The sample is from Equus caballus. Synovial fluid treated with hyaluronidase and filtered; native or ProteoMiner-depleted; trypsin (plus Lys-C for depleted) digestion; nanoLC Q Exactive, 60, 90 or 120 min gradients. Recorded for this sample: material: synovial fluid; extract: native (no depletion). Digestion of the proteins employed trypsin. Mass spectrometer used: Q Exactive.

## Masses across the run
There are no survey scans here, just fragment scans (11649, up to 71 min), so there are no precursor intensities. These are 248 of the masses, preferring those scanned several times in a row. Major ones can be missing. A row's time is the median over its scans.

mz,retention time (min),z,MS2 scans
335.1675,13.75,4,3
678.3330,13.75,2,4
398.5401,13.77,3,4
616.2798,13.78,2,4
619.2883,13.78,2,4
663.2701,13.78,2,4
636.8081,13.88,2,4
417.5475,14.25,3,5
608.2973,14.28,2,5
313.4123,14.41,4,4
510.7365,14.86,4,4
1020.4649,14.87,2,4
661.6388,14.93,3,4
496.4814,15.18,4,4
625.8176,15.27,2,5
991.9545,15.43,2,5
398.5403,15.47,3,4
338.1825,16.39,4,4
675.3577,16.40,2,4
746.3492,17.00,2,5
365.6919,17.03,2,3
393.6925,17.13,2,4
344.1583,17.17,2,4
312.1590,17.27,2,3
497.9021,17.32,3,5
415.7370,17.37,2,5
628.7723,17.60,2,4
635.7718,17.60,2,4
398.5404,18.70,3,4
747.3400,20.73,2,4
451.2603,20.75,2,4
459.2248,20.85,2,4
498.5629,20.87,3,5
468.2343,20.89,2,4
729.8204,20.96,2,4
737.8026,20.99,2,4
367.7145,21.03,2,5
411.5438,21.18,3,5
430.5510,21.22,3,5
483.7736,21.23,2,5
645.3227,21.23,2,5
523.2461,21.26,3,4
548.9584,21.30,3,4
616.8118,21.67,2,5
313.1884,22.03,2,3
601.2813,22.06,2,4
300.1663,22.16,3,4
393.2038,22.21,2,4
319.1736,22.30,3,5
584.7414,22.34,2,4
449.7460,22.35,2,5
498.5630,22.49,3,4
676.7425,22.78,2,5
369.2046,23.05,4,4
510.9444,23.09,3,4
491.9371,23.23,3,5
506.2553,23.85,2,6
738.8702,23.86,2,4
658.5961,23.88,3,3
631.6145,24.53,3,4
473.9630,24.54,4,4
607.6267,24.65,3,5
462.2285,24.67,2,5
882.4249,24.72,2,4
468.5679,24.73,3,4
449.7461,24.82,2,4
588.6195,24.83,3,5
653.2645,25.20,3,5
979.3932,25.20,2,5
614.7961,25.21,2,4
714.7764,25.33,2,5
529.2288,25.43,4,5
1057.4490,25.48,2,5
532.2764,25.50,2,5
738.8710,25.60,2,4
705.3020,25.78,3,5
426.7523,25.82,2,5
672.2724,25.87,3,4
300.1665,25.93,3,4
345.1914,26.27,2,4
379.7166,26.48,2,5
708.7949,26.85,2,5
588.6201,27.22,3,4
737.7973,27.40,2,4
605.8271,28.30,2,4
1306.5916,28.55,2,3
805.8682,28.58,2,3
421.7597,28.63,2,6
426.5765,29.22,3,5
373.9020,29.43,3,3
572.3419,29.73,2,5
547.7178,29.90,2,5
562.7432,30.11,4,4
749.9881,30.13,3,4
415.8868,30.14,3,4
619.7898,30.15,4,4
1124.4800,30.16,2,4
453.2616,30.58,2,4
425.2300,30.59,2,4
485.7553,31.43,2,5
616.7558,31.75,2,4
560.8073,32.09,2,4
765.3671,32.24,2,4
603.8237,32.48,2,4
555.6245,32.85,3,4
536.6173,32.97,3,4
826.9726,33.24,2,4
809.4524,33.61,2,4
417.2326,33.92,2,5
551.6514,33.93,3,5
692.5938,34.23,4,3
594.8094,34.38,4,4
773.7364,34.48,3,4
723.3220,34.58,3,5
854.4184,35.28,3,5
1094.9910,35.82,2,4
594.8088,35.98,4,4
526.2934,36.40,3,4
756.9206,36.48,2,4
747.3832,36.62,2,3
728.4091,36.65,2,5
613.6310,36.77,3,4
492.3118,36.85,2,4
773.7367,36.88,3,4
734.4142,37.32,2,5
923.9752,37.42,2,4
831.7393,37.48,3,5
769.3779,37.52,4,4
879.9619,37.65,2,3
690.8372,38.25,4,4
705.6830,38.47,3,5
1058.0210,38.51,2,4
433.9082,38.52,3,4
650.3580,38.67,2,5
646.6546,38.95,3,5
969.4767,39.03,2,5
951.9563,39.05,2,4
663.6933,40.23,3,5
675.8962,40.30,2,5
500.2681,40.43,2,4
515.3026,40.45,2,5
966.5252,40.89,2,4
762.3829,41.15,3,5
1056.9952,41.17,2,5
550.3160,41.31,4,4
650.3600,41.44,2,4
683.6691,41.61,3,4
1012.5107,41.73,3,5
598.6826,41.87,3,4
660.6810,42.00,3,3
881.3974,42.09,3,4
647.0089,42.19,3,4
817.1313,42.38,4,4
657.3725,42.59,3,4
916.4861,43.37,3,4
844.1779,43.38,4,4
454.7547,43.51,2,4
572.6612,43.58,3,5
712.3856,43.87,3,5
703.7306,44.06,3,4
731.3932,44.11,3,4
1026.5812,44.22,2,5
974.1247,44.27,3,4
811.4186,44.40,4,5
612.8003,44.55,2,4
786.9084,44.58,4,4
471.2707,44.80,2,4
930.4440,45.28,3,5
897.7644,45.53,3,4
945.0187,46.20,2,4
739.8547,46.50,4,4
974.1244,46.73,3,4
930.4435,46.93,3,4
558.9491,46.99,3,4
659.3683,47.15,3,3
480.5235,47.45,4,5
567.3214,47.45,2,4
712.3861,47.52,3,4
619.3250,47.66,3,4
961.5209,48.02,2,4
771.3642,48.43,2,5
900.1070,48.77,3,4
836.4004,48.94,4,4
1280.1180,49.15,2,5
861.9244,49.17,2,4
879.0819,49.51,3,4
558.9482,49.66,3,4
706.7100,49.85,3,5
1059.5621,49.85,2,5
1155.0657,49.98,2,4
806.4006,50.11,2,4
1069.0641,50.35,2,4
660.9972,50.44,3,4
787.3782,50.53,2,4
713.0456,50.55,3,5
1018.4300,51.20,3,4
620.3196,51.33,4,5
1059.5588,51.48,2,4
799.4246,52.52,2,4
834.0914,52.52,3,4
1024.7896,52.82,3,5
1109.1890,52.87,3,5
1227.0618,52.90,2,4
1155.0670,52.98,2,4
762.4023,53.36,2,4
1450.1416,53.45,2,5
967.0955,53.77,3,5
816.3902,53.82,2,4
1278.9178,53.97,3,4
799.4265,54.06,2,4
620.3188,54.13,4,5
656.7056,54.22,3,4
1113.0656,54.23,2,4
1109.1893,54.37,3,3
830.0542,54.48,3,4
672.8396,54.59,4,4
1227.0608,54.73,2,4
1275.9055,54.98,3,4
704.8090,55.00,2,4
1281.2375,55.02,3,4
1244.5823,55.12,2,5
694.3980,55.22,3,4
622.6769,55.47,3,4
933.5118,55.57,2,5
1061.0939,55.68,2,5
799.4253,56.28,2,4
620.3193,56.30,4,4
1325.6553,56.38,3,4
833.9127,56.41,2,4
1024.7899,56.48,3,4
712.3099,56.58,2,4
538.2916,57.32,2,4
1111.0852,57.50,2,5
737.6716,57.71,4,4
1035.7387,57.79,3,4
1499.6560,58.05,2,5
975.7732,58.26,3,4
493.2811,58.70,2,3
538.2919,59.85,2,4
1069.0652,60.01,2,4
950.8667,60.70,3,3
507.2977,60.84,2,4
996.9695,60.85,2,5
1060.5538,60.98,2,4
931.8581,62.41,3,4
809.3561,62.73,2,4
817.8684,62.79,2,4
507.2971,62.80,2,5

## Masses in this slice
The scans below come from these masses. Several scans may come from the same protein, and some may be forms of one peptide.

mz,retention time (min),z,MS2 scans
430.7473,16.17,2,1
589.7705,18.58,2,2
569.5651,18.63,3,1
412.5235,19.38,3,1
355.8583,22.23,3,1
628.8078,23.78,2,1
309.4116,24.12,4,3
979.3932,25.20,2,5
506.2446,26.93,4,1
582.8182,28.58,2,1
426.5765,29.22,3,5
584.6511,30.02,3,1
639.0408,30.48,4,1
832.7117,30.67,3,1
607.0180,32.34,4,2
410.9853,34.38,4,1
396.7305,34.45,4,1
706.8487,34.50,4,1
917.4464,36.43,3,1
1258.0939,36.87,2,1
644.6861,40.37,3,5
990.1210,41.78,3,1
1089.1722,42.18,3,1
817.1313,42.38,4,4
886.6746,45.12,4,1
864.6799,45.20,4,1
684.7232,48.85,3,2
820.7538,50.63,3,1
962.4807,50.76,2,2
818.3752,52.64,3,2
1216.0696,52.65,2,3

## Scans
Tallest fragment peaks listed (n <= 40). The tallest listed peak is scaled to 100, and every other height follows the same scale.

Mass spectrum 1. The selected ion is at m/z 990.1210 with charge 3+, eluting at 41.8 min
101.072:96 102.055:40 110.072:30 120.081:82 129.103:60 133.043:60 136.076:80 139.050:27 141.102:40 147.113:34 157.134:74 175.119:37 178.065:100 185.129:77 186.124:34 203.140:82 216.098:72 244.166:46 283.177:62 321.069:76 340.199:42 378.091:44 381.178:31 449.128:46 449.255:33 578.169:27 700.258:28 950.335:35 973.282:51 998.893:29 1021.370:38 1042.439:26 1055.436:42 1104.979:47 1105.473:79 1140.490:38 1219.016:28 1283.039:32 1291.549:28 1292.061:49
Peptide matches:
1. C(+57.02)C(+57.02)GAEDKEAC(+57.02)FAEEGPK(+57.02)LVASSQLALA (unlikely, 30%)
2. C(+57.02)C(+57.02)GAEDKEAC(+57.02)FAEE(+57.02)GPKLVASSQLALA (unlikely, 20%)
3. C(+57.02)C(+57.02)GAEDKEAC(+57.02)FAE(+57.02)EGPKLVASSQLALA (unlikely, 20%)
4. another sequence or form (unlikely, 30%)
The doubt is over which residue is modified.
Peaks accounted for (best match):
101.072 96 imm Q
102.055 40 imm E
110.072 30 ?
120.081 82 imm F
129.103 60 ?
133.043 60 a1
136.076 80 ?
139.050 27 ?
141.102 40 ?
147.113 34 ?
157.134 74 ?
175.119 37 ?
178.065 100 ?
185.129 77 y2-18
186.124 34 ?
203.140 82 y2
216.098 72 ?
244.166 46 ?
283.177 62 ?
321.069 76 b2
340.199 42 int(GPK(+57.02))
378.091 44 b3
381.178 31 ?
449.128 46 b4
449.255 33 ?
578.169 27 b5
700.258 28 b12(2+)
950.335 35 b8
973.282 51 ?
998.893 29 b17(2+)
1021.370 38 b9
1042.439 26 ?
1055.436 42 b18(2+)
1104.979 47 b19(2+)
1105.473 79 b19(2+)+i
1140.490 38 b20(2+)
1219.016 28 b22-17(2+)
1283.039 32 b23-17(2+)
1291.549 28 b23(2+)
1292.061 49 b23(2+)+i

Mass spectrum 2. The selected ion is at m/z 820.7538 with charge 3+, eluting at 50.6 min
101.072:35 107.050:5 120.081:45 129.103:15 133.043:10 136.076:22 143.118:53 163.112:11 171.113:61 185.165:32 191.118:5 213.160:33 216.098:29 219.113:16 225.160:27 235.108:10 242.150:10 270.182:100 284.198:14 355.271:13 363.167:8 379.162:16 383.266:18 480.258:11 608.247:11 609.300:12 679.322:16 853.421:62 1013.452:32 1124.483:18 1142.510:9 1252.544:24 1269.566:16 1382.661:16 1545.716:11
Peptide matches:
1. GLVLVAFSQYLQQC(+57.02)PFED(-18.01)HVK (likely, 80%)
2. another sequence or form (unlikely, 20%)
Peaks accounted for:
101.072 35 imm Q
107.050 5 ?
120.081 45 imm F
129.103 15 y1-18
133.043 10 imm C(cam)
136.076 22 imm Y
143.118 53 a2
163.112 11 ?
171.113 61 b2
185.165 32 int(LV-28)
191.118 5 int(AF-28)
213.160 33 int(LV)
216.098 29 int(SQ)
219.113 16 int(AF)
225.160 27 ?
235.108 10 int(FS)
242.150 10 int(LQ)
270.182 100 b3
284.198 14 int(LVA)
355.271 13 a4
363.167 8 int(FSQ)
379.162 16 int(SQY)
383.266 18 b4
480.258 11 y4
608.247 11 int(PFED(-18.01)H)
609.300 12 y5
679.322 16 ?
853.421 62 y7
1013.452 32 y8
1124.483 18 y9-17
1142.510 9 ?
1252.544 24 y10-17
1269.566 16 y10
1382.661 16 y11
1545.716 11 y12

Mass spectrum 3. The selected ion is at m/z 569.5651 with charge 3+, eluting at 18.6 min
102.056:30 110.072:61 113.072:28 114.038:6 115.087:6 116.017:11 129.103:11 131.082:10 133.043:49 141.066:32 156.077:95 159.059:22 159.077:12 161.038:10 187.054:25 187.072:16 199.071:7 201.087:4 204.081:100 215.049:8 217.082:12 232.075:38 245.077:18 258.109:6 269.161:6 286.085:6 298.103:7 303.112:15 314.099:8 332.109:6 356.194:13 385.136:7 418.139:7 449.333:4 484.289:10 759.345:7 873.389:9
Peptide matches:
1. C(+57.02)AADESAENC(+57.02)DKSLH (confident, 99%)
Peaks accounted for:
102.056 30 imm E
110.072 61 imm H
113.072 28 ?
114.038 6 ?
115.087 6 ?
116.017 11 ?
129.103 11 ?
131.082 10 int(SA-28)
133.043 49 a1
141.066 32 int(SA-18)
156.077 95 y1
159.059 22 ?
159.077 12 int(SA)
161.038 10 ?
187.054 25 ?
187.072 16 int(AD)
199.071 7 int(ES-18)
201.087 4 int(AE)
204.081 100 a2
215.049 8 ?
217.082 12 int(ES)
232.075 38 b2
245.077 18 int(DE)
258.109 6 int(AAD)
269.161 6 y2
286.085 6 ?
298.103 7 ?
303.112 15 b3
314.099 8 int(DES-18)
332.109 6 int(DES)
356.194 13 y3
385.136 7 ?
418.139 7 b4
449.333 4 ?
484.289 10 y4
759.345 7 y6
873.389 9 y7

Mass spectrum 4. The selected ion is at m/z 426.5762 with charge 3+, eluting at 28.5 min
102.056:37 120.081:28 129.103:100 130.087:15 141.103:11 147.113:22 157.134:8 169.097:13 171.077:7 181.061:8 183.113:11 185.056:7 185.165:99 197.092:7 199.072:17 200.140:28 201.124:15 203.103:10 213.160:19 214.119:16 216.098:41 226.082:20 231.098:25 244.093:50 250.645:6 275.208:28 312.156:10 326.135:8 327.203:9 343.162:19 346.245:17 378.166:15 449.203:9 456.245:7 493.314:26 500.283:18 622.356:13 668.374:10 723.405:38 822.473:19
Peptide matches:
1. LVNEVTEFAKK (confident, 99%)
Peaks accounted for:
102.056 37 imm E
120.081 28 imm F
129.103 100 y1-18
130.087 15 y1-17
141.103 11 ?
147.113 22 y1
157.134 8 ?
169.097 13 ?
171.077 7 ?
181.061 8 ?
183.113 11 ?
185.056 7 ?
185.165 99 a2
197.092 7 ?
199.072 17 ?
200.140 28 ?
201.124 15 ?
203.103 10 ?
213.160 19 b2
214.119 16 ?
216.098 41 ?
226.082 20 ?
231.098 25 ?
244.093 50 ?
250.645 6 ?
275.208 28 y2
312.156 10 ?
326.135 8 ?
327.203 9 b3
343.162 19 int(VNE)
346.245 17 y3
378.166 15 int(TEF)
449.203 9 int(TEFA)
456.245 7 b4
493.314 26 y4
500.283 18 ?
622.356 13 y5
668.374 10 ?
723.405 38 y6
822.473 19 y7

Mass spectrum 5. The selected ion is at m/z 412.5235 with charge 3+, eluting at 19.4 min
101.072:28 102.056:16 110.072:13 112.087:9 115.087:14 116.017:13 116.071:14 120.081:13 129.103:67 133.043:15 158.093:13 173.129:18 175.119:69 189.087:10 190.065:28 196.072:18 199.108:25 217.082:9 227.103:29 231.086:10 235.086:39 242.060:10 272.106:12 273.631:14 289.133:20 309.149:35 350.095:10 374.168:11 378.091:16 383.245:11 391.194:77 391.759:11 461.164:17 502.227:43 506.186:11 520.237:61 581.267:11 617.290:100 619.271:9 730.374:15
Peptide matches:
1. (+57.02)-C(+57.02)C(+57.02)KLPESER (probable, 90%)
Peaks accounted for:
101.072 28 ?
102.056 16 imm E
110.072 13 ?
112.087 9 imm R-17
115.087 14 ?
116.017 13 ?
116.071 14 ?
120.081 13 ?
129.103 67 ?
133.043 15 imm C(cam)
158.093 13 y1-17
173.129 18 ?
175.119 69 y1
189.087 10 int(ES-28)
190.065 28 a1
196.072 18 ?
199.108 25 int(PE-28)
217.082 9 int(ES)
227.103 29 int(PE)
231.086 10 ?
235.086 39 ?
242.060 10 ?
272.106 12 ?
273.631 14 ?
289.133 20 int(C(+57.02)K)
309.149 35 y5(2+)
350.095 10 a2
374.168 11 y3-17
378.091 16 b2
383.245 11 ?
391.194 77 y3
391.759 11 ?
461.164 17 ?
502.227 43 y4-18
506.186 11 b3
520.237 61 y4
581.267 11 ?
617.290 100 y5
619.271 9 b4
730.374 15 y6

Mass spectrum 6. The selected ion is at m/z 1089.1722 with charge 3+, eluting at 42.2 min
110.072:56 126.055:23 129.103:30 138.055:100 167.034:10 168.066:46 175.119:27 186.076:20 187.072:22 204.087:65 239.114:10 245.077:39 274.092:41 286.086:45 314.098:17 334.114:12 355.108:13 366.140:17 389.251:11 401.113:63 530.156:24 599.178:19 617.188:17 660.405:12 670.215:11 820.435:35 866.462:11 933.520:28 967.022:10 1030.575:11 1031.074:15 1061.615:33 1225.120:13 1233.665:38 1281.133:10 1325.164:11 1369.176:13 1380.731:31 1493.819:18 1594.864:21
Peptide matches:
1. C(+39.99)AADESAENC(+57.02)DKSLHTLFGDKLC(+57.02)TVATLR (likely, 70%)
2. another sequence or form (unlikely, 30%)
Peaks accounted for:
110.072 56 imm H
126.055 23 ?
129.103 30 ?
138.055 100 ?
167.034 10 ?
168.066 46 ?
175.119 27 y1
186.076 20 ?
187.072 22 int(AD)
204.087 65 ?
239.114 10 int(HT)
245.077 39 int(DE)
274.092 41 ?
286.086 45 b3
314.098 17 ?
334.114 12 ?
355.108 13 ?
366.140 17 ?
389.251 11 y3
401.113 63 b4
530.156 24 b5
599.178 19 b6-18
617.188 17 b6
660.405 12 y6
670.215 11 b7-18
820.435 35 y7
866.462 11 y15(2+)
933.520 28 y8
967.022 10 ?
1030.575 11 y18(2+)
1031.074 15 y18(2+)+i
1061.615 33 y9
1225.120 13 y21(2+)
1233.665 38 y11
1281.133 10 y22-17(2+)
1325.164 11 y23(2+)
1369.176 13 ?
1380.731 31 y12
1493.819 18 y13
1594.864 21 y14

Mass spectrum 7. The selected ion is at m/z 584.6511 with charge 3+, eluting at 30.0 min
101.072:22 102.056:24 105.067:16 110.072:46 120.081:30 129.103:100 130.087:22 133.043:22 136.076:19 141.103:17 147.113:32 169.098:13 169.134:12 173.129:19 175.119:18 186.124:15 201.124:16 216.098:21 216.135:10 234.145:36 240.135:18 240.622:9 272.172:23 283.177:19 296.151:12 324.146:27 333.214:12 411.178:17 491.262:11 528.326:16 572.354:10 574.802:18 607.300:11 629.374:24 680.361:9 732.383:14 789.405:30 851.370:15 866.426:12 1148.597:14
Peptide matches:
1. LSQKFPK(+57.02)ADFAEVSK (likely, 70%)
2. another sequence or form (unlikely, 30%)
Peaks accounted for:
101.072 22 imm Q
102.056 24 imm E
105.067 16 ?
110.072 46 ?
120.081 30 imm F
129.103 100 y1-18
130.087 22 y1-17
133.043 22 ?
136.076 19 ?
141.103 17 ?
147.113 32 y1
169.098 13 ?
169.134 12 ?
173.129 19 a2
175.119 18 ?
186.124 15 ?
201.124 16 b2
216.098 21 ?
216.135 10 y2-18
234.145 36 y2
240.135 18 ?
240.622 9 ?
272.172 23 ?
283.177 19 ?
296.151 12 ?
324.146 27 ?
333.214 12 y3
411.178 17 ?
491.262 11 int(SQKF)
528.326 16 ?
572.354 10 ?
574.802 18 y10(2+)
607.300 11 ?
629.374 24 ?
680.361 9 y6
732.383 14 ?
789.405 30 ?
851.370 15 ?
866.426 12 y8
1148.597 14 y10

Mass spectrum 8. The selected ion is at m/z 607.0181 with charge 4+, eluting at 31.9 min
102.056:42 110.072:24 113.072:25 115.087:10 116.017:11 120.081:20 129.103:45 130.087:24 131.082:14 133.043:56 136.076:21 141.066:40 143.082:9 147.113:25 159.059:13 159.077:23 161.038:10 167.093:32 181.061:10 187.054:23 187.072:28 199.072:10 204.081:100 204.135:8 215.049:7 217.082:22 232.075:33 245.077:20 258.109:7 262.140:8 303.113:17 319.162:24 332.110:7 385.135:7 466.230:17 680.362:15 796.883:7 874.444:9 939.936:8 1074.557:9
Compared with scan 3, the neutral mass is about 718.37 Da heavier. Recurring here: that scan's b2 and b3. Shifted by that mass: scan 3's y1 to 874.444 (y7 here), y3 to 1074.557 (y9 here).
Peptide matches:
1. C(+57.02)AADESAENC(+57.02)DKSLH(+57.02)TLFGDK (probable, 90%)
Peaks accounted for:
102.056 42 imm E
110.072 24 imm H
113.072 25 ?
115.087 10 int(AA-28)
116.017 11 ?
120.081 20 imm F
129.103 45 y1-18
130.087 24 y1-17
131.082 14 int(SA-28)
133.043 56 a1
136.076 21 ?
141.066 40 int(SA-18)
143.082 9 int(AA)
147.113 25 y1
159.059 13 ?
159.077 23 int(SA)
161.038 10 ?
167.093 32 ?
181.061 10 ?
187.054 23 ?
187.072 28 int(AD)
199.072 10 int(ES-18)
204.081 100 a2
204.135 8 ?
215.049 7 ?
217.082 22 int(ES)
232.075 33 b2
245.077 20 int(DE)
258.109 7 int(AAD)
262.140 8 y2
303.113 17 b3
319.162 24 y3
332.110 7 int(DES)
385.135 7 ?
466.230 17 y4
680.362 15 y6
796.883 7 ?
874.444 9 y7
939.936 8 y16(2+)
1074.557 9 y9

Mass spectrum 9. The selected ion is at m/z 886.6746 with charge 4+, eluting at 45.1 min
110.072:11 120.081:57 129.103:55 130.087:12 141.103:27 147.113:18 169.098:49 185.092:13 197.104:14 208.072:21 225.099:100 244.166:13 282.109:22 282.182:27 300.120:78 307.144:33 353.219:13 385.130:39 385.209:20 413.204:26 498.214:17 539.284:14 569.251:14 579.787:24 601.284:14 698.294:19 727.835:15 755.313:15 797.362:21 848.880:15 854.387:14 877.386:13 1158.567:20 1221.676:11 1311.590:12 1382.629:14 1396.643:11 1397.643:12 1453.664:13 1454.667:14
Peptide matches: no peptide assigned

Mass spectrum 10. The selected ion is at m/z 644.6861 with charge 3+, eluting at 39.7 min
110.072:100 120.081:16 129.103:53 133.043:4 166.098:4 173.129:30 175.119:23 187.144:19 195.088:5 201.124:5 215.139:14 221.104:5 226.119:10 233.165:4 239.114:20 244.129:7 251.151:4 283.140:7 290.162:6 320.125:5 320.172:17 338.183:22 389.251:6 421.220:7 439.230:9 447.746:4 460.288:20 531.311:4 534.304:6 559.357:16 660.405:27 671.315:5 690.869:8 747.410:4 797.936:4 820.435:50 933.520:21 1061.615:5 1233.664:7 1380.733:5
Peptide matches:
1. SLHTLFGDKLC(+57.02)TVATLR (confident, 99%)
Peaks accounted for:
110.072 100 imm H
120.081 16 imm F
129.103 53 ?
133.043 4 imm C(cam)
166.098 4 ?
173.129 30 a2
175.119 23 y1
187.144 19 int(TL-28)
195.088 5 ?
201.124 5 b2
215.139 14 int(TL)
221.104 5 int(HT-18)
226.119 10 ?
233.165 4 ?
239.114 20 int(HT)
244.129 7 int(DK)
251.151 4 int(LH)
283.140 7 ?
290.162 6 ?
320.125 5 int(FGD)
320.172 17 b3-18
338.183 22 b3
389.251 6 y3
421.220 7 b4-18
439.230 9 b4
447.746 4 ?
460.288 20 y4
531.311 4 y9(2+)
534.304 6 b5-18
559.357 16 y5
660.405 27 y6
671.315 5 ?
690.869 8 y12(2+)
747.410 4 y13(2+)
797.936 4 y14(2+)
820.435 50 y7
933.520 21 y8
1061.615 5 y9
1233.664 7 y11
1380.733 5 y12

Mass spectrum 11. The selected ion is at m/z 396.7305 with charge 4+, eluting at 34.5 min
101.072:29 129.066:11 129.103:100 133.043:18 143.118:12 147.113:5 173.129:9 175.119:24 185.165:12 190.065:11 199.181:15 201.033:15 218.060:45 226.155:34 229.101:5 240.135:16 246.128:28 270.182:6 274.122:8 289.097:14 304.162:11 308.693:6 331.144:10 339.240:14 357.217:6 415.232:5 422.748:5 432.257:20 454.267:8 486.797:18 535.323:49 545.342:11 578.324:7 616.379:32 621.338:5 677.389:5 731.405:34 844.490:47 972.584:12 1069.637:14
Peptide matches:
1. AGC(+57.02)LIPKLDALKER (confident, 99%)
Peaks accounted for:
101.072 29 a2
129.066 11 b2
129.103 100 ?
133.043 18 imm C(cam)
143.118 12 ?
147.113 5 ?
173.129 9 ?
175.119 24 y1
185.165 12 ?
190.065 11 int(GC(+57.02)-28)
199.181 15 ?
201.033 15 ?
218.060 45 int(GC(+57.02))
226.155 34 int(PK)
229.101 5 ?
240.135 16 ?
246.128 28 int(C(+57.02)L-28)
270.182 6 ?
274.122 8 int(C(+57.02)L)
289.097 14 b3
304.162 11 y2
308.693 6 y5(2+)
331.144 10 int(GC(+57.02)L)
339.240 14 int(IPK)
357.217 6 y9(3+)
415.232 5 y3-17
422.748 5 y7(2+)
432.257 20 y3
454.267 8 int(PKLD)
486.797 18 y8(2+)
535.323 49 y9(2+)
545.342 11 y4
578.324 7 ?
616.379 32 y5
621.338 5 ?
677.389 5 ?
731.405 34 y6
844.490 47 y7
972.584 12 y8
1069.637 14 y9

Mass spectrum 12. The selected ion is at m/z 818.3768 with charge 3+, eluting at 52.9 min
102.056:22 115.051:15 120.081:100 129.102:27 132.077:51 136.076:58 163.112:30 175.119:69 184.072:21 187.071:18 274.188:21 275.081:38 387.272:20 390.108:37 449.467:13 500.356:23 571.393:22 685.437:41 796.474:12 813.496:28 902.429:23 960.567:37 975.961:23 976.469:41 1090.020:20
Peptide matches:
1. NC(+57.02)DLFEEVGEYDFQNALIVR, carrying a sodium ion in place of a proton (+21.982 Da) at an undetermined site (probable, 90%)
Peaks accounted for:
102.056 22 imm E
115.051 15 ?
120.081 100 imm F
129.102 27 ?
132.077 51 ?
136.076 58 imm Y
163.112 30 ?
175.119 69 y1
184.072 21 ?
187.071 18 int(GE)
274.188 21 y2
275.081 38 b2
387.272 20 y3
390.108 37 b3
449.467 13 ?
500.356 23 y4
571.393 22 y5
685.437 41 y6
796.474 12 y7-17
813.496 28 y7
902.429 23 y15(2+)
960.567 37 y8
975.961 23 y16(2+)
976.469 41 y16(2+)+i
1090.020 20 y18(2+)

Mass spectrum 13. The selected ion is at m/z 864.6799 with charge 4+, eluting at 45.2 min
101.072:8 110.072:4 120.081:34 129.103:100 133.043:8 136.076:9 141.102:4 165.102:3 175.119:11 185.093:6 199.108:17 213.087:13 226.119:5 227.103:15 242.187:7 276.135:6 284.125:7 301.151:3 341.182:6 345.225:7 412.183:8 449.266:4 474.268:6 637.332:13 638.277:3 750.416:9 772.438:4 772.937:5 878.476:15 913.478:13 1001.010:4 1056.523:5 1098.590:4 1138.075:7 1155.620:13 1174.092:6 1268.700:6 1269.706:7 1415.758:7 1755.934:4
Peptide matches:
1. LKPEPDAQC(+57.02)AAFQEDPDKFLGK(+57.02)YLYEVAR (probable, 90%)
Peaks accounted for:
101.072 8 imm Q
110.072 4 ?
120.081 34 imm F
129.103 100 ?
133.043 8 imm C(cam)
136.076 9 imm Y
141.102 4 ?
165.102 3 ?
175.119 11 y1
185.093 6 int(PD-28)
199.108 17 int(PE-28)
213.087 13 int(PD)
226.119 5 ?
227.103 15 int(PE)
242.187 7 b2
276.135 6 int(FQ)
284.125 7 int(PDA)
301.151 3 ?
341.182 6 int(PDK)
345.225 7 y3
412.183 8 int(PDAQ)
449.266 4 ?
474.268 6 y4
637.332 13 y5
638.277 3 int(PEPDAQ)
750.416 9 y6
772.438 4 y12(2+)
772.937 5 y12(2+)+i
878.476 15 y14(2+)
913.478 13 y7
1001.010 4 ?
1056.523 5 ?
1098.590 4 y8
1138.075 7 y18(2+)
1155.620 13 y9
1174.092 6 ?
1268.700 6 y10
1269.706 7 y10+i
1415.758 7 y11
1755.934 4 y14

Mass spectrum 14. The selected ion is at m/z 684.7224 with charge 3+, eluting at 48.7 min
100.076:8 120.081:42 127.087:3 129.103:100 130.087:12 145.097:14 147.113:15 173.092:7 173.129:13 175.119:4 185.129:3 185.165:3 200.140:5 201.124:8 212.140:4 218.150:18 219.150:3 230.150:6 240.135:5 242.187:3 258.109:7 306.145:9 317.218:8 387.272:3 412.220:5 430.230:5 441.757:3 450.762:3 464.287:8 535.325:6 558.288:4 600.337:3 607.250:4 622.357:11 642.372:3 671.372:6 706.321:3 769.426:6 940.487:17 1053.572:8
Peptide matches:
1. ATKEQLKTVLGNFSAFVAK (confident, 99%)
Peaks accounted for:
100.076 8 ?
120.081 42 imm F
127.087 3 ?
129.103 100 y1-18
130.087 12 y1-17
145.097 14 a2
147.113 15 y1
173.092 7 b2
173.129 13 ?
175.119 4 ?
185.129 3 ?
185.165 3 ?
200.140 5 y2-18
201.124 8 y2-17
212.140 4 int(TK-18)
218.150 18 y2
219.150 3 ?
230.150 6 int(TK)
240.135 5 ?
242.187 3 int(LK)
258.109 7 int(EQ)
306.145 9 int(FSA)
317.218 8 y3
387.272 3 ?
412.220 5 b4-18
430.230 5 b4
441.757 3 b8-18(2+)
450.762 3 b8(2+)
464.287 8 y4
535.325 6 y5
558.288 4 b5
600.337 3 ?
607.250 4 ?
622.357 11 y6
642.372 3 b12(2+)
671.372 6 b6
706.321 3 ?
769.426 6 y7
940.487 17 y9
1053.572 8 y10

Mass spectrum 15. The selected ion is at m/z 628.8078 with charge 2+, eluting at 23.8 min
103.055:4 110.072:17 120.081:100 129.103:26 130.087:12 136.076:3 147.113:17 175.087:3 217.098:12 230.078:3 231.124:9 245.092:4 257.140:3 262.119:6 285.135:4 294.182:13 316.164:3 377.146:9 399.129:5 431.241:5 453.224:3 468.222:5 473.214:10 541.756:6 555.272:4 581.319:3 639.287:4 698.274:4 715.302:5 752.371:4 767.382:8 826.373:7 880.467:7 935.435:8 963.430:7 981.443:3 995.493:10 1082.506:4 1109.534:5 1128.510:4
Peptide matches:
1. FNDLGEKHFK + a sodium ion in place of a proton (+21.982 Da) (site open) (probable, 90%)
Peaks accounted for:
103.055 4 ?
110.072 17 imm H
120.081 100 imm F
129.103 26 y1-18
130.087 12 y1-17
136.076 3 ?
147.113 17 y1
175.087 3 ?
217.098 12 ?
230.078 3 int(ND)
231.124 9 ?
245.092 4 b2-17
257.140 3 int(HF-28)
262.119 6 b2
285.135 4 int(HF)
294.182 13 y2
316.164 3 ?
377.146 9 b3
399.129 5 ?
431.241 5 y3
453.224 3 ?
468.222 5 ?
473.214 10 b8-18(2+)
541.756 6 ?
555.272 4 y9(2+)
581.319 3 ?
639.287 4 ?
698.274 4 b6
715.302 5 ?
752.371 4 ?
767.382 8 y6
826.373 7 b7
880.467 7 y7
935.435 8 a8
963.430 7 b8
981.443 3 ?
995.493 10 y8
1082.506 4 ?
1109.534 5 y9
1128.510 4 ?

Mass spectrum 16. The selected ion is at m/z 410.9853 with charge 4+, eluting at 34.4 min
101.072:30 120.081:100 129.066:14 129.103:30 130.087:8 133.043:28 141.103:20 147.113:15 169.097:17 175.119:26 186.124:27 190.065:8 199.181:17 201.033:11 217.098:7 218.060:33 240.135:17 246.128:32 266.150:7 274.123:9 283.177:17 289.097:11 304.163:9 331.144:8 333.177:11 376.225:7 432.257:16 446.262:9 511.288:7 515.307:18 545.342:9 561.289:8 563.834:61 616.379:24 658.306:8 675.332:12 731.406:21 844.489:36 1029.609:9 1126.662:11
Relative to scan 11, the neutral mass is about 57.02 Da heavier. The peaks in common include scan 11's b3, y1, y2, y3, y4, y5, y6 and y7. Shifted by that mass, divided by the ion's charge: that scan's y8 to 1029.609, y8(2+) to 515.307, y9 to 1126.662, y9(2+) to 563.834, y9(3+) to 376.225.
Peptide matches:
1. AGC(+57.02)LIPK(+57.02)LDALKER (probable, 90%)
Peaks accounted for:
101.072 30 a2
120.081 100 ?
129.066 14 b2
129.103 30 ?
130.087 8 ?
133.043 28 imm C(cam)
141.103 20 ?
147.113 15 ?
169.097 17 ?
175.119 26 y1
186.124 27 ?
190.065 8 ?
199.181 17 ?
201.033 11 ?
217.098 7 ?
218.060 33 ?
240.135 17 ?
246.128 32 ?
266.150 7 ?
274.123 9 ?
283.177 17 ?
289.097 11 b3
304.163 9 y2
331.144 8 int(GC(+57.02)L)
333.177 11 ?
376.225 7 y9(3+)
432.257 16 y3
446.262 9 ?
511.288 7 int(PK(+57.02)LD)
515.307 18 y8(2+)
545.342 9 y4
561.289 8 ?
563.834 61 y9(2+)
616.379 24 y5
658.306 8 ?
675.332 12 ?
731.406 21 y6
844.489 36 y7
1029.609 9 y8
1126.662 11 y9

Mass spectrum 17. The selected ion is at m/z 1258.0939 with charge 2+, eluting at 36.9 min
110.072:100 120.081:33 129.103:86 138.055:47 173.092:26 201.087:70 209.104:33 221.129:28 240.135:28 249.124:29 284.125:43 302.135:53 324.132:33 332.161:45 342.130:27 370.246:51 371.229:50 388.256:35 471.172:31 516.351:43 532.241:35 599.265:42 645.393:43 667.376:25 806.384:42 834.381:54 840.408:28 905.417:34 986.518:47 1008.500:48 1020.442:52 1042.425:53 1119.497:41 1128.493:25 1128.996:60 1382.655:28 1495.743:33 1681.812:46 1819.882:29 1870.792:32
Peptide matches:
1. AETFTFHADIC(+57.02)TLPEDEKQIK and a sodium ion in place of a proton (+21.982 Da), position not fixed by the fragments (probable, 90%)
Peaks accounted for:
110.072 100 imm H
120.081 33 imm F
129.103 86 y1-18
138.055 47 ?
173.092 26 a2
201.087 70 b2
209.104 33 int(HA)
221.129 28 int(TF-28)
240.135 28 ?
249.124 29 int(TF)
284.125 43 b3-18
302.135 53 b3
324.132 33 int(HAD)
332.161 45 ?
342.130 27 ?
370.246 51 y3-18
371.229 50 y3-17
388.256 35 y3
471.172 31 ?
516.351 43 y4
532.241 35 b5-18
599.265 42 ?
645.393 43 y5
667.376 25 ?
806.384 42 a7
834.381 54 b7
840.408 28 ?
905.417 34 b8
986.518 47 ?
1008.500 48 y8
1020.442 52 b9
1042.425 53 ?
1119.497 41 b19-18(2+)
1128.493 25 b19(2+)
1128.996 60 b19(2+)+i
1382.655 28 y11
1495.743 33 y12
1681.812 46 y14
1819.882 29 ?
1870.792 32 b16

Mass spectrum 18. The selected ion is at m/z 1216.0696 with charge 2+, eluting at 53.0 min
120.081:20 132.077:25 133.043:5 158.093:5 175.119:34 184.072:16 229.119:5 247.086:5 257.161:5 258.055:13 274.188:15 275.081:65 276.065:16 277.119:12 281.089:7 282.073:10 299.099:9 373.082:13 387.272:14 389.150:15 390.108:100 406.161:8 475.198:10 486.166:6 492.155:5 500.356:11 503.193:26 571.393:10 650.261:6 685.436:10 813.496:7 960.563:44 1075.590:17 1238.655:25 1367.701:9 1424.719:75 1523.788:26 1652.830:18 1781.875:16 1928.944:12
Against scan 12, this peptide measures about 21.98 Da lighter. Recurring here: that scan's y1, y2, y3, y4, y5, y6, y7 and y8.
Peptide matches:
1. NC(+57.02)DLFEEVGEYDFQNALIVR (confident, 99%)
Peaks accounted for:
120.081 20 imm F
132.077 25 ?
133.043 5 imm C(cam)
158.093 5 y1-17
175.119 34 y1
184.072 16 ?
229.119 5 int(DL)
247.086 5 a2
257.161 5 y2-17
258.055 13 b2-17
274.188 15 y2
275.081 65 b2
276.065 16 int(C(+57.02)D)
277.119 12 int(FE)
281.089 7 ?
282.073 10 ?
299.099 9 ?
373.082 13 b3-17
387.272 14 y3
389.150 15 int(C(+57.02)DL)
390.108 100 b3
406.161 8 int(FEE)
475.198 10 a4
486.166 6 b4-17
492.155 5 ?
500.356 11 y4
503.193 26 b4
571.393 10 y5
650.261 6 b5
685.436 10 y6
813.496 7 y7
960.563 44 y8
1075.590 17 y9
1238.655 25 y10
1367.701 9 y11
1424.719 75 y12
1523.788 26 y13
1652.830 18 y14
1781.875 16 y15
1928.944 12 y16

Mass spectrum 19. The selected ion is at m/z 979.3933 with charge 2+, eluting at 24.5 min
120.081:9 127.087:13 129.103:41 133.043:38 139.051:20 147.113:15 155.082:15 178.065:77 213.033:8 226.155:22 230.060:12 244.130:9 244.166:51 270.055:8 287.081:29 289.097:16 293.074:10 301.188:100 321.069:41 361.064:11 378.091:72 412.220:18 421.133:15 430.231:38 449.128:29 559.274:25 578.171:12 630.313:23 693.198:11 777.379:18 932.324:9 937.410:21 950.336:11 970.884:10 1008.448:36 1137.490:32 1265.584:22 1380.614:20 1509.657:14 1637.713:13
Peptide matches:
1. C(+57.02)C(+57.02)GAEDKEAC(+57.02)FAEEGPK (confident, 99%)
Peaks accounted for:
120.081 9 imm F
127.087 13 int(GP-28)
129.103 41 y1-18
133.043 38 a1
139.051 20 ?
147.113 15 y1
155.082 15 int(GP)
178.065 77 ?
213.033 8 ?
226.155 22 y2-18
230.060 12 ?
244.130 9 int(DK)
244.166 51 y2
270.055 8 ?
287.081 29 ?
289.097 16 int(C(+57.02)GA)
293.074 10 a2
301.188 100 y3
321.069 41 b2
361.064 11 ?
378.091 72 b3
412.220 18 y4-18
421.133 15 a4
430.231 38 y4
449.128 29 b4
559.274 25 y5
578.171 12 b5
630.313 23 y6
693.198 11 b6
777.379 18 y7
932.324 9 b8-18
937.410 21 y8
950.336 11 b8
970.884 10 parent-17(2+)
1008.448 36 y9
1137.490 32 y10
1265.584 22 y11
1380.614 20 y12
1509.657 14 y13
1637.713 13 y15

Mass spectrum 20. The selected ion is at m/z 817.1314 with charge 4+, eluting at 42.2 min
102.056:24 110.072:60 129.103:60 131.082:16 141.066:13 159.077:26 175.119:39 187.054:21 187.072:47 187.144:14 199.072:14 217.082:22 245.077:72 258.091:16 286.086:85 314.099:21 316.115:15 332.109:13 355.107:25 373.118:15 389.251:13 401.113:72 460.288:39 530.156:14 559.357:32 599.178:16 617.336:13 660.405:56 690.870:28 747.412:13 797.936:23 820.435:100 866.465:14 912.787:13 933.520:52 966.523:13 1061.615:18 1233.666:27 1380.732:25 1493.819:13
Against scan 10, this peptide measures about 1333.46 Da heavier. Shared peaks include scan 10's y7, y8, y9, y11, y12, y12(2+), y13(2+) and y14(2+).
Peptide matches:
1. C(+39.99)AADESAENC(+57.02)DKSLHTLFGDKLC(+57.02)TVATLR (likely, 70%)
2. another sequence or form (unlikely, 30%)
Peaks accounted for:
102.056 24 imm E
110.072 60 imm H
129.103 60 ?
131.082 16 int(SA-28)
141.066 13 int(SA-18)
159.077 26 int(SA)
175.119 39 y1
187.054 21 a2
187.072 47 int(AD)
187.144 14 ?
199.072 14 int(ES-18)
217.082 22 int(ES)
245.077 72 int(DE)
258.091 16 a3
286.086 85 b3
314.099 21 int(DES-18)
316.115 15 int(ADE)
332.109 13 int(DES)
355.107 25 ?
373.118 15 a4
389.251 13 y3
401.113 72 b4
460.288 39 y4
530.156 14 b5
559.357 32 y5
599.178 16 b6-18
617.336 13 y11(2+)
660.405 56 y6
690.870 28 y12(2+)
747.412 13 y13(2+)
797.936 23 y14(2+)
820.435 100 y7
866.465 14 y15(2+)
912.787 13 y24(3+)
933.520 52 y8
966.523 13 y17(2+)
1061.615 18 y9
1233.666 27 y11
1380.732 25 y12
1493.819 13 y13

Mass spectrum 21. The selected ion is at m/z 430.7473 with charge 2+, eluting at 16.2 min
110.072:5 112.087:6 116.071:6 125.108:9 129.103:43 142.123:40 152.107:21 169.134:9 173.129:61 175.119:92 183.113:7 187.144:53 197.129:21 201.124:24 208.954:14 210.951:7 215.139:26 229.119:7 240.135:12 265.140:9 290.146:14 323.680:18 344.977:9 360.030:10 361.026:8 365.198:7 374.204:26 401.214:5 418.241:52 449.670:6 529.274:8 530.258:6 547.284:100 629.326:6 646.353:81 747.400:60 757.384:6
Peptide matches:
1. ITDLKDR (confident, 98%)
Peaks accounted for:
110.072 5 ?
112.087 6 imm R-17
116.071 6 ?
125.108 9 ?
129.103 43 ?
142.123 40 ?
152.107 21 ?
169.134 9 ?
173.129 61 ?
175.119 92 y1
183.113 7 ?
187.144 53 a2
197.129 21 b2-18
201.124 24 int(DL-28)
208.954 14 ?
210.951 7 ?
215.139 26 b2
229.119 7 int(DL)
240.135 12 ?
265.140 9 ?
290.146 14 y2
323.680 18 y5(2+)
344.977 9 ?
360.030 10 ?
361.026 8 ?
365.198 7 y6-18(2+)
374.204 26 y6(2+)
401.214 5 y3-17
418.241 52 y3
449.670 6 ?
529.274 8 ?
530.258 6 ?
547.284 100 ?
629.326 6 y5-17
646.353 81 y5
747.400 60 y6
757.384 6 ?

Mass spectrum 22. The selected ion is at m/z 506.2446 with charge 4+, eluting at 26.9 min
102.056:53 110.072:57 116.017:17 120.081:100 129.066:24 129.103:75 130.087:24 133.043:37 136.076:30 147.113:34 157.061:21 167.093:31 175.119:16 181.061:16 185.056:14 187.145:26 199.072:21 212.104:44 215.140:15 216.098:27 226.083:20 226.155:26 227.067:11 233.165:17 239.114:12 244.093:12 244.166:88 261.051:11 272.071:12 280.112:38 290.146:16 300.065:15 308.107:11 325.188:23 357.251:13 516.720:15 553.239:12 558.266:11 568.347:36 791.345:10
Peptide matches:
1. NEC(+57.02)FLTHKDDH(+57.02)PNLPK (unlikely, 15%)
2. NEC(+57.02)FLTH(+57.02)KDDHPNLPK (unlikely, 15%)
3. NEC(+57.02)FLTHK(+57.02)DDHPNLPK (unlikely, 5%)
4. another sequence or form (likely, 65%)
The doubt is over which residue is modified.
Peaks accounted for (best match):
102.056 53 imm E
110.072 57 imm H
116.017 17 ?
120.081 100 imm F
129.066 24 ?
129.103 75 y1-18
130.087 24 y1-17
133.043 37 imm C(cam)
136.076 30 ?
147.113 34 y1
157.061 21 ?
167.093 31 ?
175.119 16 ?
181.061 16 ?
185.056 14 ?
187.145 26 ?
199.072 21 ?
212.104 44 ?
215.140 15 ?
216.098 27 a2
226.083 20 b2-18
226.155 26 y2-18
227.067 11 b2-17
233.165 17 ?
239.114 12 ?
244.093 12 b2
244.166 88 y2
261.051 11 ?
272.071 12 ?
280.112 38 ?
290.146 16 ?
300.065 15 ?
308.107 11 ?
325.188 23 int(PNL)
357.251 13 y3
516.720 15 ?
553.239 12 int(KDDH(+57.02))
558.266 11 ?
568.347 36 y5
791.345 10 ?

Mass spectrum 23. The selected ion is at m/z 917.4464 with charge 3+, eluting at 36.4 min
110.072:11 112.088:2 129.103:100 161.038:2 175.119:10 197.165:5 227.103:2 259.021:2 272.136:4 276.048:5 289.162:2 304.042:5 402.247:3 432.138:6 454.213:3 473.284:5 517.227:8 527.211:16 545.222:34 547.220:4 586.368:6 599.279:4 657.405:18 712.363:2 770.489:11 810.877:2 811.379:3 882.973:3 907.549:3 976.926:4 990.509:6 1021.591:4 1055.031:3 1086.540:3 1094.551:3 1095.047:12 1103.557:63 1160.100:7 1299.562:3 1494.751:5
Peptide matches: no reliable match

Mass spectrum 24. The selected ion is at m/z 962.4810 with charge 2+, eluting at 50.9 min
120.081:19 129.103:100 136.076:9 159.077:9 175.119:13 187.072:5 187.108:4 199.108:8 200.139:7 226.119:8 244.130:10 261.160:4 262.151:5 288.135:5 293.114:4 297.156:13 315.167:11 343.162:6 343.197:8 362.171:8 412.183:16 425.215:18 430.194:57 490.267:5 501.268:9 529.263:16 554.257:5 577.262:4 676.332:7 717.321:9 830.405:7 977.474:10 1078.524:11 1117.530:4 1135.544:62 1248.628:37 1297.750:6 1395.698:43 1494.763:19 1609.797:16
Peptide matches:
1. DAKDVFLGTFLYEYSR (confident, 99%)
Peaks accounted for:
120.081 19 imm F
129.103 100 ?
136.076 9 imm Y
159.077 9 a2
175.119 13 y1
187.072 5 b2
187.108 4 ?
199.108 8 ?
200.139 7 int(AK)
226.119 8 ?
244.130 10 int(KD)
261.160 4 int(FL)
262.151 5 y2
288.135 5 ?
293.114 4 int(YE)
297.156 13 b3-18
315.167 11 b3
343.162 6 ?
343.197 8 int(KDV)
362.171 8 int(DVF)
412.183 16 b4-18
425.215 18 y3
430.194 57 b4
490.267 5 int(KDVF)
501.268 9 a5
529.263 16 b5
554.257 5 y4
577.262 4 ?
676.332 7 b6
717.321 9 y5
830.405 7 y6
977.474 10 y7
1078.524 11 y8
1117.530 4 y9-18
1135.544 62 y9
1248.628 37 y10
1297.750 6 ?
1395.698 43 y11
1494.763 19 y12
1609.797 16 y13

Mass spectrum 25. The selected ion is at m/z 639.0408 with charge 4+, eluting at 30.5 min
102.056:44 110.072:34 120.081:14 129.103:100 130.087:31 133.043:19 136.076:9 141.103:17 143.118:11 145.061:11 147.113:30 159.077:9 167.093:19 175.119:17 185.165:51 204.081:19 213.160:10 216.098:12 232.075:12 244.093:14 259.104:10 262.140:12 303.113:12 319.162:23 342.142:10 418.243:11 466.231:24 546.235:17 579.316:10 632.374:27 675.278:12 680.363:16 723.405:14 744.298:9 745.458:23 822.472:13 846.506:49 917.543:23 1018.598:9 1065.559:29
Peptide matches:
1. KC(+57.02)AADESAENC(+57.02)DKSLH(+57.02)TLFGDK (unlikely, 20%)
2. KC(+57.02)AADESAENC(+57.02)DK(+57.02)SLHTLFGDK (unlikely, 5%)
3. KC(+57.02)AADESAE(+57.02)NC(+57.02)DKSLHTLFGDK (unlikely, 5%)
4. another sequence or form (likely, 70%)
The doubt is over which residue is modified.
Peaks accounted for (best match):
102.056 44 imm E
110.072 34 imm H
120.081 14 imm F
129.103 100 y1-18
130.087 31 y1-17
133.043 19 imm C(cam)
136.076 9 ?
141.103 17 ?
143.118 11 ?
145.061 11 ?
147.113 30 y1
159.077 9 ?
167.093 19 ?
175.119 17 ?
185.165 51 ?
204.081 19 ?
213.160 10 ?
216.098 12 ?
232.075 12 ?
244.093 14 ?
259.104 10 ?
262.140 12 y2
303.113 12 int(C(+57.02)AA)
319.162 23 y3
342.142 10 ?
418.243 11 ?
466.231 24 y4
546.235 17 b5
579.316 10 y5
632.374 27 ?
675.278 12 b6
680.363 16 y6
723.405 14 ?
744.298 9 b7-18
745.458 23 ?
822.472 13 ?
846.506 49 ?
917.543 23 ?
1018.598 9 ?
1065.559 29 ?

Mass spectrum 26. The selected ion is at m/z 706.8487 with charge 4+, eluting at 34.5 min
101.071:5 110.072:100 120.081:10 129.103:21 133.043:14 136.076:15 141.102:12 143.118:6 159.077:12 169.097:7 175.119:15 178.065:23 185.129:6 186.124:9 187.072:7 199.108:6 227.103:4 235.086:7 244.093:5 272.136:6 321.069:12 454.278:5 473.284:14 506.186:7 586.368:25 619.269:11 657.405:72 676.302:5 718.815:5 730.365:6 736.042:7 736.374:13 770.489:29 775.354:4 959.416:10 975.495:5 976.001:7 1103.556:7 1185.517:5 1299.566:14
Peptide matches:
1. C(+57.02)C(+57.02)K(+57.02)LPESERLPC(+57.02)SENHLALALNR (unlikely, 30%)
2. (+57.02)-C(+57.02)C(+57.02)KLPESERLPC(+57.02)SENHLALALNR (unlikely, 5%)
3. another sequence or form (likely, 65%)
The doubt is over which residue is modified.
Peaks accounted for (best match):
101.071 5 ?
110.072 100 imm H
120.081 10 ?
129.103 21 ?
133.043 14 a1
136.076 15 ?
141.102 12 ?
143.118 6 ?
159.077 12 ?
169.097 7 ?
175.119 15 y1
178.065 23 ?
185.129 6 int(LA)
186.124 9 ?
187.072 7 ?
199.108 6 int(PE-28)
227.103 4 int(PE)
235.086 7 ?
244.093 5 int(EN)
272.136 6 y2-17
321.069 12 b2
454.278 5 y8(2+)
473.284 14 y4
506.186 7 b3
586.368 25 y5
619.269 11 b4
657.405 72 y6
676.302 5 ?
718.815 5 ?
730.365 6 ?
736.042 7 y19(3+)
736.374 13 y19(3+)+i
770.489 29 y7
775.354 4 ?
959.416 10 b15(2+)
975.495 5 ?
976.001 7 ?
1103.556 7 y19(2+)
1185.517 5 ?
1299.566 14 ?

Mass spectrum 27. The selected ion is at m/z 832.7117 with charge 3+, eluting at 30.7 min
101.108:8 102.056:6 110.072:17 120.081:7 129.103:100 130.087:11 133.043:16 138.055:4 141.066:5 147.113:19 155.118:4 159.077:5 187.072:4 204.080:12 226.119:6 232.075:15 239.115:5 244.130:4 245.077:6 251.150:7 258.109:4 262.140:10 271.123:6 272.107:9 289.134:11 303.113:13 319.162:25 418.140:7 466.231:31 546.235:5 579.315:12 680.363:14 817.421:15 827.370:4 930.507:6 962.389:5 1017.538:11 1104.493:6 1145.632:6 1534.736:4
Relative to scan 8, the neutral mass is about 71.07 Da heavier. The peaks in common include scan 8's y1, y2, y3, y4 and y6. Shifted by that mass: that scan's y9 to 1145.632 (y10 here).
Peptide matches:
1. KC(+57.02)AADESAENC(+57.02)DKSLHTLFGDK (confident, 99%)
Peaks accounted for:
101.108 8 a1
102.056 6 imm E
110.072 17 imm H
120.081 7 imm F
129.103 100 y1-18
130.087 11 y1-17
133.043 16 imm C(cam)
138.055 4 ?
141.066 5 int(SA-18)
147.113 19 y1
155.118 4 ?
159.077 5 int(SA)
187.072 4 int(AD)
204.080 12 int(C(+57.02)A-28)
226.119 6 ?
232.075 15 int(C(+57.02)A)
239.115 5 int(HT)
244.130 4 y2-18
245.077 6 int(DE)
251.150 7 int(LH)
258.109 4 int(AAD)
262.140 10 y2
271.123 6 b2-18
272.107 9 b2-17
289.134 11 b2
303.113 13 int(C(+57.02)AA)
319.162 25 y3
418.140 7 int(C(+57.02)AAD)
466.231 31 y4
546.235 5 b5
579.315 12 y5
680.363 14 y6
817.421 15 y7
827.370 4 ?
930.507 6 y8
962.389 5 b9
1017.538 11 y9
1104.493 6 y20(2+)
1145.632 6 y10
1534.736 4 y13

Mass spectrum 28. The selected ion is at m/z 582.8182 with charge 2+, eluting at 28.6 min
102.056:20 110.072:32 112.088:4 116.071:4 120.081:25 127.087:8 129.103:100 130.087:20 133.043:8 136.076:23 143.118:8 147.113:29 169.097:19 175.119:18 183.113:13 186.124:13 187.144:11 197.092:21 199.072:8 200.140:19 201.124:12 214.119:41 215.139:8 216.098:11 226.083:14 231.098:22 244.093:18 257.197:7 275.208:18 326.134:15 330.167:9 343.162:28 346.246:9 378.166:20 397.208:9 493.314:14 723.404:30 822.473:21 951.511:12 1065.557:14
Compared with scan 4, the neutral mass is about 113.08 Da lighter. The peaks in common include scan 4's y1, y2, y3, y4, y6 and y7. Shifted by that mass: scan 4's b3 to 214.119 (b2 here), b4 to 343.162 (b3 here).
Peptide matches:
1. VNEVTEFAKK (confident, 99%)
Peaks accounted for:
102.056 20 imm E
110.072 32 ?
112.088 4 ?
116.071 4 ?
120.081 25 imm F
127.087 8 ?
129.103 100 y1-18
130.087 20 y1-17
133.043 8 ?
136.076 23 ?
143.118 8 ?
147.113 29 y1
169.097 19 ?
175.119 18 ?
183.113 13 int(VT-18)
186.124 13 a2
187.144 11 ?
197.092 21 b2-17
199.072 8 ?
200.140 19 int(AK)
201.124 12 int(VT)
214.119 41 b2
215.139 8 ?
216.098 11 int(NE-28)
226.083 14 int(NE-18)
231.098 22 int(TE)
244.093 18 int(NE)
257.197 7 y2-18
275.208 18 y2
326.134 15 b3-17
330.167 9 int(EVT)
343.162 28 b3
346.246 9 y3
378.166 20 int(TEF)
397.208 9 ?
493.314 14 y4
723.404 30 y6
822.473 21 y7
951.511 12 y8
1065.557 14 y9

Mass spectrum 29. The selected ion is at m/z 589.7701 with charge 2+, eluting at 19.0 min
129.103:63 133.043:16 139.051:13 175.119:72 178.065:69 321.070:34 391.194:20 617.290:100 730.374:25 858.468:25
Compared with scan 5, this peptide measures about 57.02 Da lighter. Recurring here: scan 5's y1, y3, y5 and y6. Moved by the same mass: scan 5's b2 to 321.070.
Peptide matches:
1. C(+57.02)C(+57.02)KLPESER (confident, 99%)
Peaks accounted for:
129.103 63 ?
133.043 16 a1
139.051 13 ?
175.119 72 y1
178.065 69 ?
321.070 34 b2
391.194 20 y3
617.290 100 y5
730.374 25 y6
858.468 25 y7

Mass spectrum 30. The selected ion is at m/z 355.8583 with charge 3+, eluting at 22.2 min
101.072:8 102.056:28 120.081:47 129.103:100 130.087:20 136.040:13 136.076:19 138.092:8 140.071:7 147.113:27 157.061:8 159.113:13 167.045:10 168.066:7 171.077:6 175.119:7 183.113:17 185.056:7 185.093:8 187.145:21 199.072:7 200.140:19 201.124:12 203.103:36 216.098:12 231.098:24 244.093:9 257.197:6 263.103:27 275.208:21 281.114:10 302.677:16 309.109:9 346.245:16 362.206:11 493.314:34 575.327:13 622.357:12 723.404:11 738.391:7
Against scan 28, this peptide measures about 99.07 Da lighter. Recurring here: scan 28's y1, y2, y3, y4 and y6. Shifted by that mass: that scan's b3 to 244.093 (b2 here).
Peptide matches:
1. NEVTEFAKK (confident, 99%)
Peaks accounted for:
101.072 8 ?
102.056 28 imm E
120.081 47 imm F
129.103 100 y1-18
130.087 20 y1-17
136.040 13 ?
136.076 19 ?
138.092 8 ?
140.071 7 ?
147.113 27 y1
157.061 8 ?
159.113 13 ?
167.045 10 ?
168.066 7 ?
171.077 6 ?
175.119 7 ?
183.113 17 ?
185.056 7 ?
185.093 8 ?
187.145 21 ?
199.072 7 ?
200.140 19 ?
201.124 12 ?
203.103 36 ?
216.098 12 a2
231.098 24 ?
244.093 9 b2
257.197 6 y2-18
263.103 27 ?
275.208 21 y2
281.114 10 ?
302.677 16 y5-18(2+)
309.109 9 ?
346.245 16 y3
362.206 11 y6(2+)
493.314 34 y4
575.327 13 ?
622.357 12 y5
723.404 11 y6
738.391 7 ?

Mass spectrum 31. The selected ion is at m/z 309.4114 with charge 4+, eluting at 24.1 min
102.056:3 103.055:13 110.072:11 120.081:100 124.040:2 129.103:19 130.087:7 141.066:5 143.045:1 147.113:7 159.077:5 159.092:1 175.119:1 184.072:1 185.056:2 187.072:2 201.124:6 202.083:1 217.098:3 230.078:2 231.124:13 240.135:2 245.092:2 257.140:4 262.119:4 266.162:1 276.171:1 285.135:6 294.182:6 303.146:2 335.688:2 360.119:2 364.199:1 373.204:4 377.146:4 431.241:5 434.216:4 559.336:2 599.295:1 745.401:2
Relative to scan 15, this peptide measures about 21.98 Da lighter. Recurring here: scan 15's b2, b3, y1, y2 and y3. Shifted by that mass: scan 15's y6 to 745.401.
Peptide matches:
1. FNDLGEKHFK (confident, 99%)
Peaks accounted for:
102.056 3 imm E
103.055 13 ?
110.072 11 imm H
120.081 100 imm F
124.040 2 ?
129.103 19 y1-18
130.087 7 y1-17
141.066 5 ?
143.045 1 ?
147.113 7 y1
159.077 5 int(GE-28)
159.092 1 ?
175.119 1 ?
184.072 1 ?
185.056 2 ?
187.072 2 int(GE)
201.124 6 ?
202.083 1 int(ND-28)
217.098 3 ?
230.078 2 int(ND)
231.124 13 ?
240.135 2 ?
245.092 2 b2-17
257.140 4 int(HF-28)
262.119 4 b2
266.162 1 int(KH)
276.171 1 y2-18
285.135 6 int(HF)
294.182 6 y2
303.146 2 ?
335.688 2 y5-18(2+)
360.119 2 b3-17
364.199 1 y6-18(2+)
373.204 4 y6(2+)
377.146 4 b3
431.241 5 y3
434.216 4 ?
559.336 2 y4
599.295 1 ?
745.401 2 y6

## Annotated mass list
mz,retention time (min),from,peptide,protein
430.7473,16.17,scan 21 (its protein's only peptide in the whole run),ITDLKDR,SPTA1 (rests on one peptide)
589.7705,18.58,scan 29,C(+57.02)C(+57.02)KLPESER,ALB
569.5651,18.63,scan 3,C(+57.02)AADESAENC(+57.02)DKSLH,ALB
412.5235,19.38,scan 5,(+57.02)-C(+57.02)C(+57.02)KLPESER,ALB
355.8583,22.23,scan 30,NEVTEFAKK,ALB
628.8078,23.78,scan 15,FNDLGEKHFK + a sodium ion in place of a proton (+21.982 Da) (site open),ALB
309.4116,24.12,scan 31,FNDLGEKHFK,ALB
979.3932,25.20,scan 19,C(+57.02)C(+57.02)GAEDKEAC(+57.02)FAEEGPK,a variant or close relative of ALB
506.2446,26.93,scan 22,NEC(+57.02)FLTHKDDH(+57.02)PNLPK (only a guess),"ALB, if the peptide is right"
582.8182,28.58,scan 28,VNEVTEFAKK,ALB
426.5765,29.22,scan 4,LVNEVTEFAKK,ALB
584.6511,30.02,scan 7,LSQKFPK(+57.02)ADFAEVSK (uncertain),"ALB, if the peptide is right"
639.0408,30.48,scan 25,KC(+57.02)AADESAENC(+57.02)DKSLH(+57.02)TLFGDK (only a guess),"ALB, if the peptide is right"
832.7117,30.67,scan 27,KC(+57.02)AADESAENC(+57.02)DKSLHTLFGDK,ALB
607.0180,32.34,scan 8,C(+57.02)AADESAENC(+57.02)DKSLH(+57.02)TLFGDK,ALB
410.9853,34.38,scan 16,AGC(+57.02)LIPK(+57.02)LDALKER,a variant or close relative of ALB
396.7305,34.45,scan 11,AGC(+57.02)LIPKLDALKER,a variant or close relative of ALB
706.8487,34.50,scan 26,C(+57.02)C(+57.02)K(+57.02)LPESERLPC(+57.02)SENHLALALNR (only a guess),"ALB, if the peptide is right"
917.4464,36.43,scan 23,not assigned,-
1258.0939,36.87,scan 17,AETFTFHADIC(+57.02)TLPEDEKQIK + a sodium ion in place of a proton (+21.982 Da) (site open),ALB
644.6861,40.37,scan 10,SLHTLFGDKLC(+57.02)TVATLR,ALB
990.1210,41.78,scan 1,C(+57.02)C(+57.02)GAEDKEAC(+57.02)FAEEGPK(+57.02)LVASSQLALA (only a guess),"a variant or close relative of ALB, if the peptide is right"
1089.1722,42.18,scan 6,C(+39.99)AADESAENC(+57.02)DKSLHTLFGDKLC(+57.02)TVATLR (uncertain),"ALB, if the peptide is right"
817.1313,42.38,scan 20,C(+39.99)AADESAENC(+57.02)DKSLHTLFGDKLC(+57.02)TVATLR (uncertain),"ALB, if the peptide is right"
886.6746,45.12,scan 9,not assigned,-
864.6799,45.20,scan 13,LKPEPDAQC(+57.02)AAFQEDPDKFLGK(+57.02)YLYEVAR,ALB
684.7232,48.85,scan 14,ATKEQLKTVLGNFSAFVAK,ALB
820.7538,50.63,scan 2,GLVLVAFSQYLQQC(+57.02)PFED(-18.01)HVK (uncertain),"ALB, if the peptide is right"
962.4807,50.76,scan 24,DAKDVFLGTFLYEYSR,ALB
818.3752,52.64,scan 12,NC(+57.02)DLFEEVGEYDFQNALIVR with a sodium ion in place of a proton (+21.982 Da); the site is not settled,ALB
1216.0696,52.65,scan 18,NC(+57.02)DLFEEVGEYDFQNALIVR,ALB

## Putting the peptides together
- Scans 3, 4, 5, 8, 10, 11, 12, 13, 14, 15, 16, 17, 18, 19, 24, 27, 28, 29, 30 and 31: 16 peptides of Albumin (ALB, P35747) or of its close relatives. Scans 1, 2, 6, 7, 20, 22, 25 and 26 may belong here too.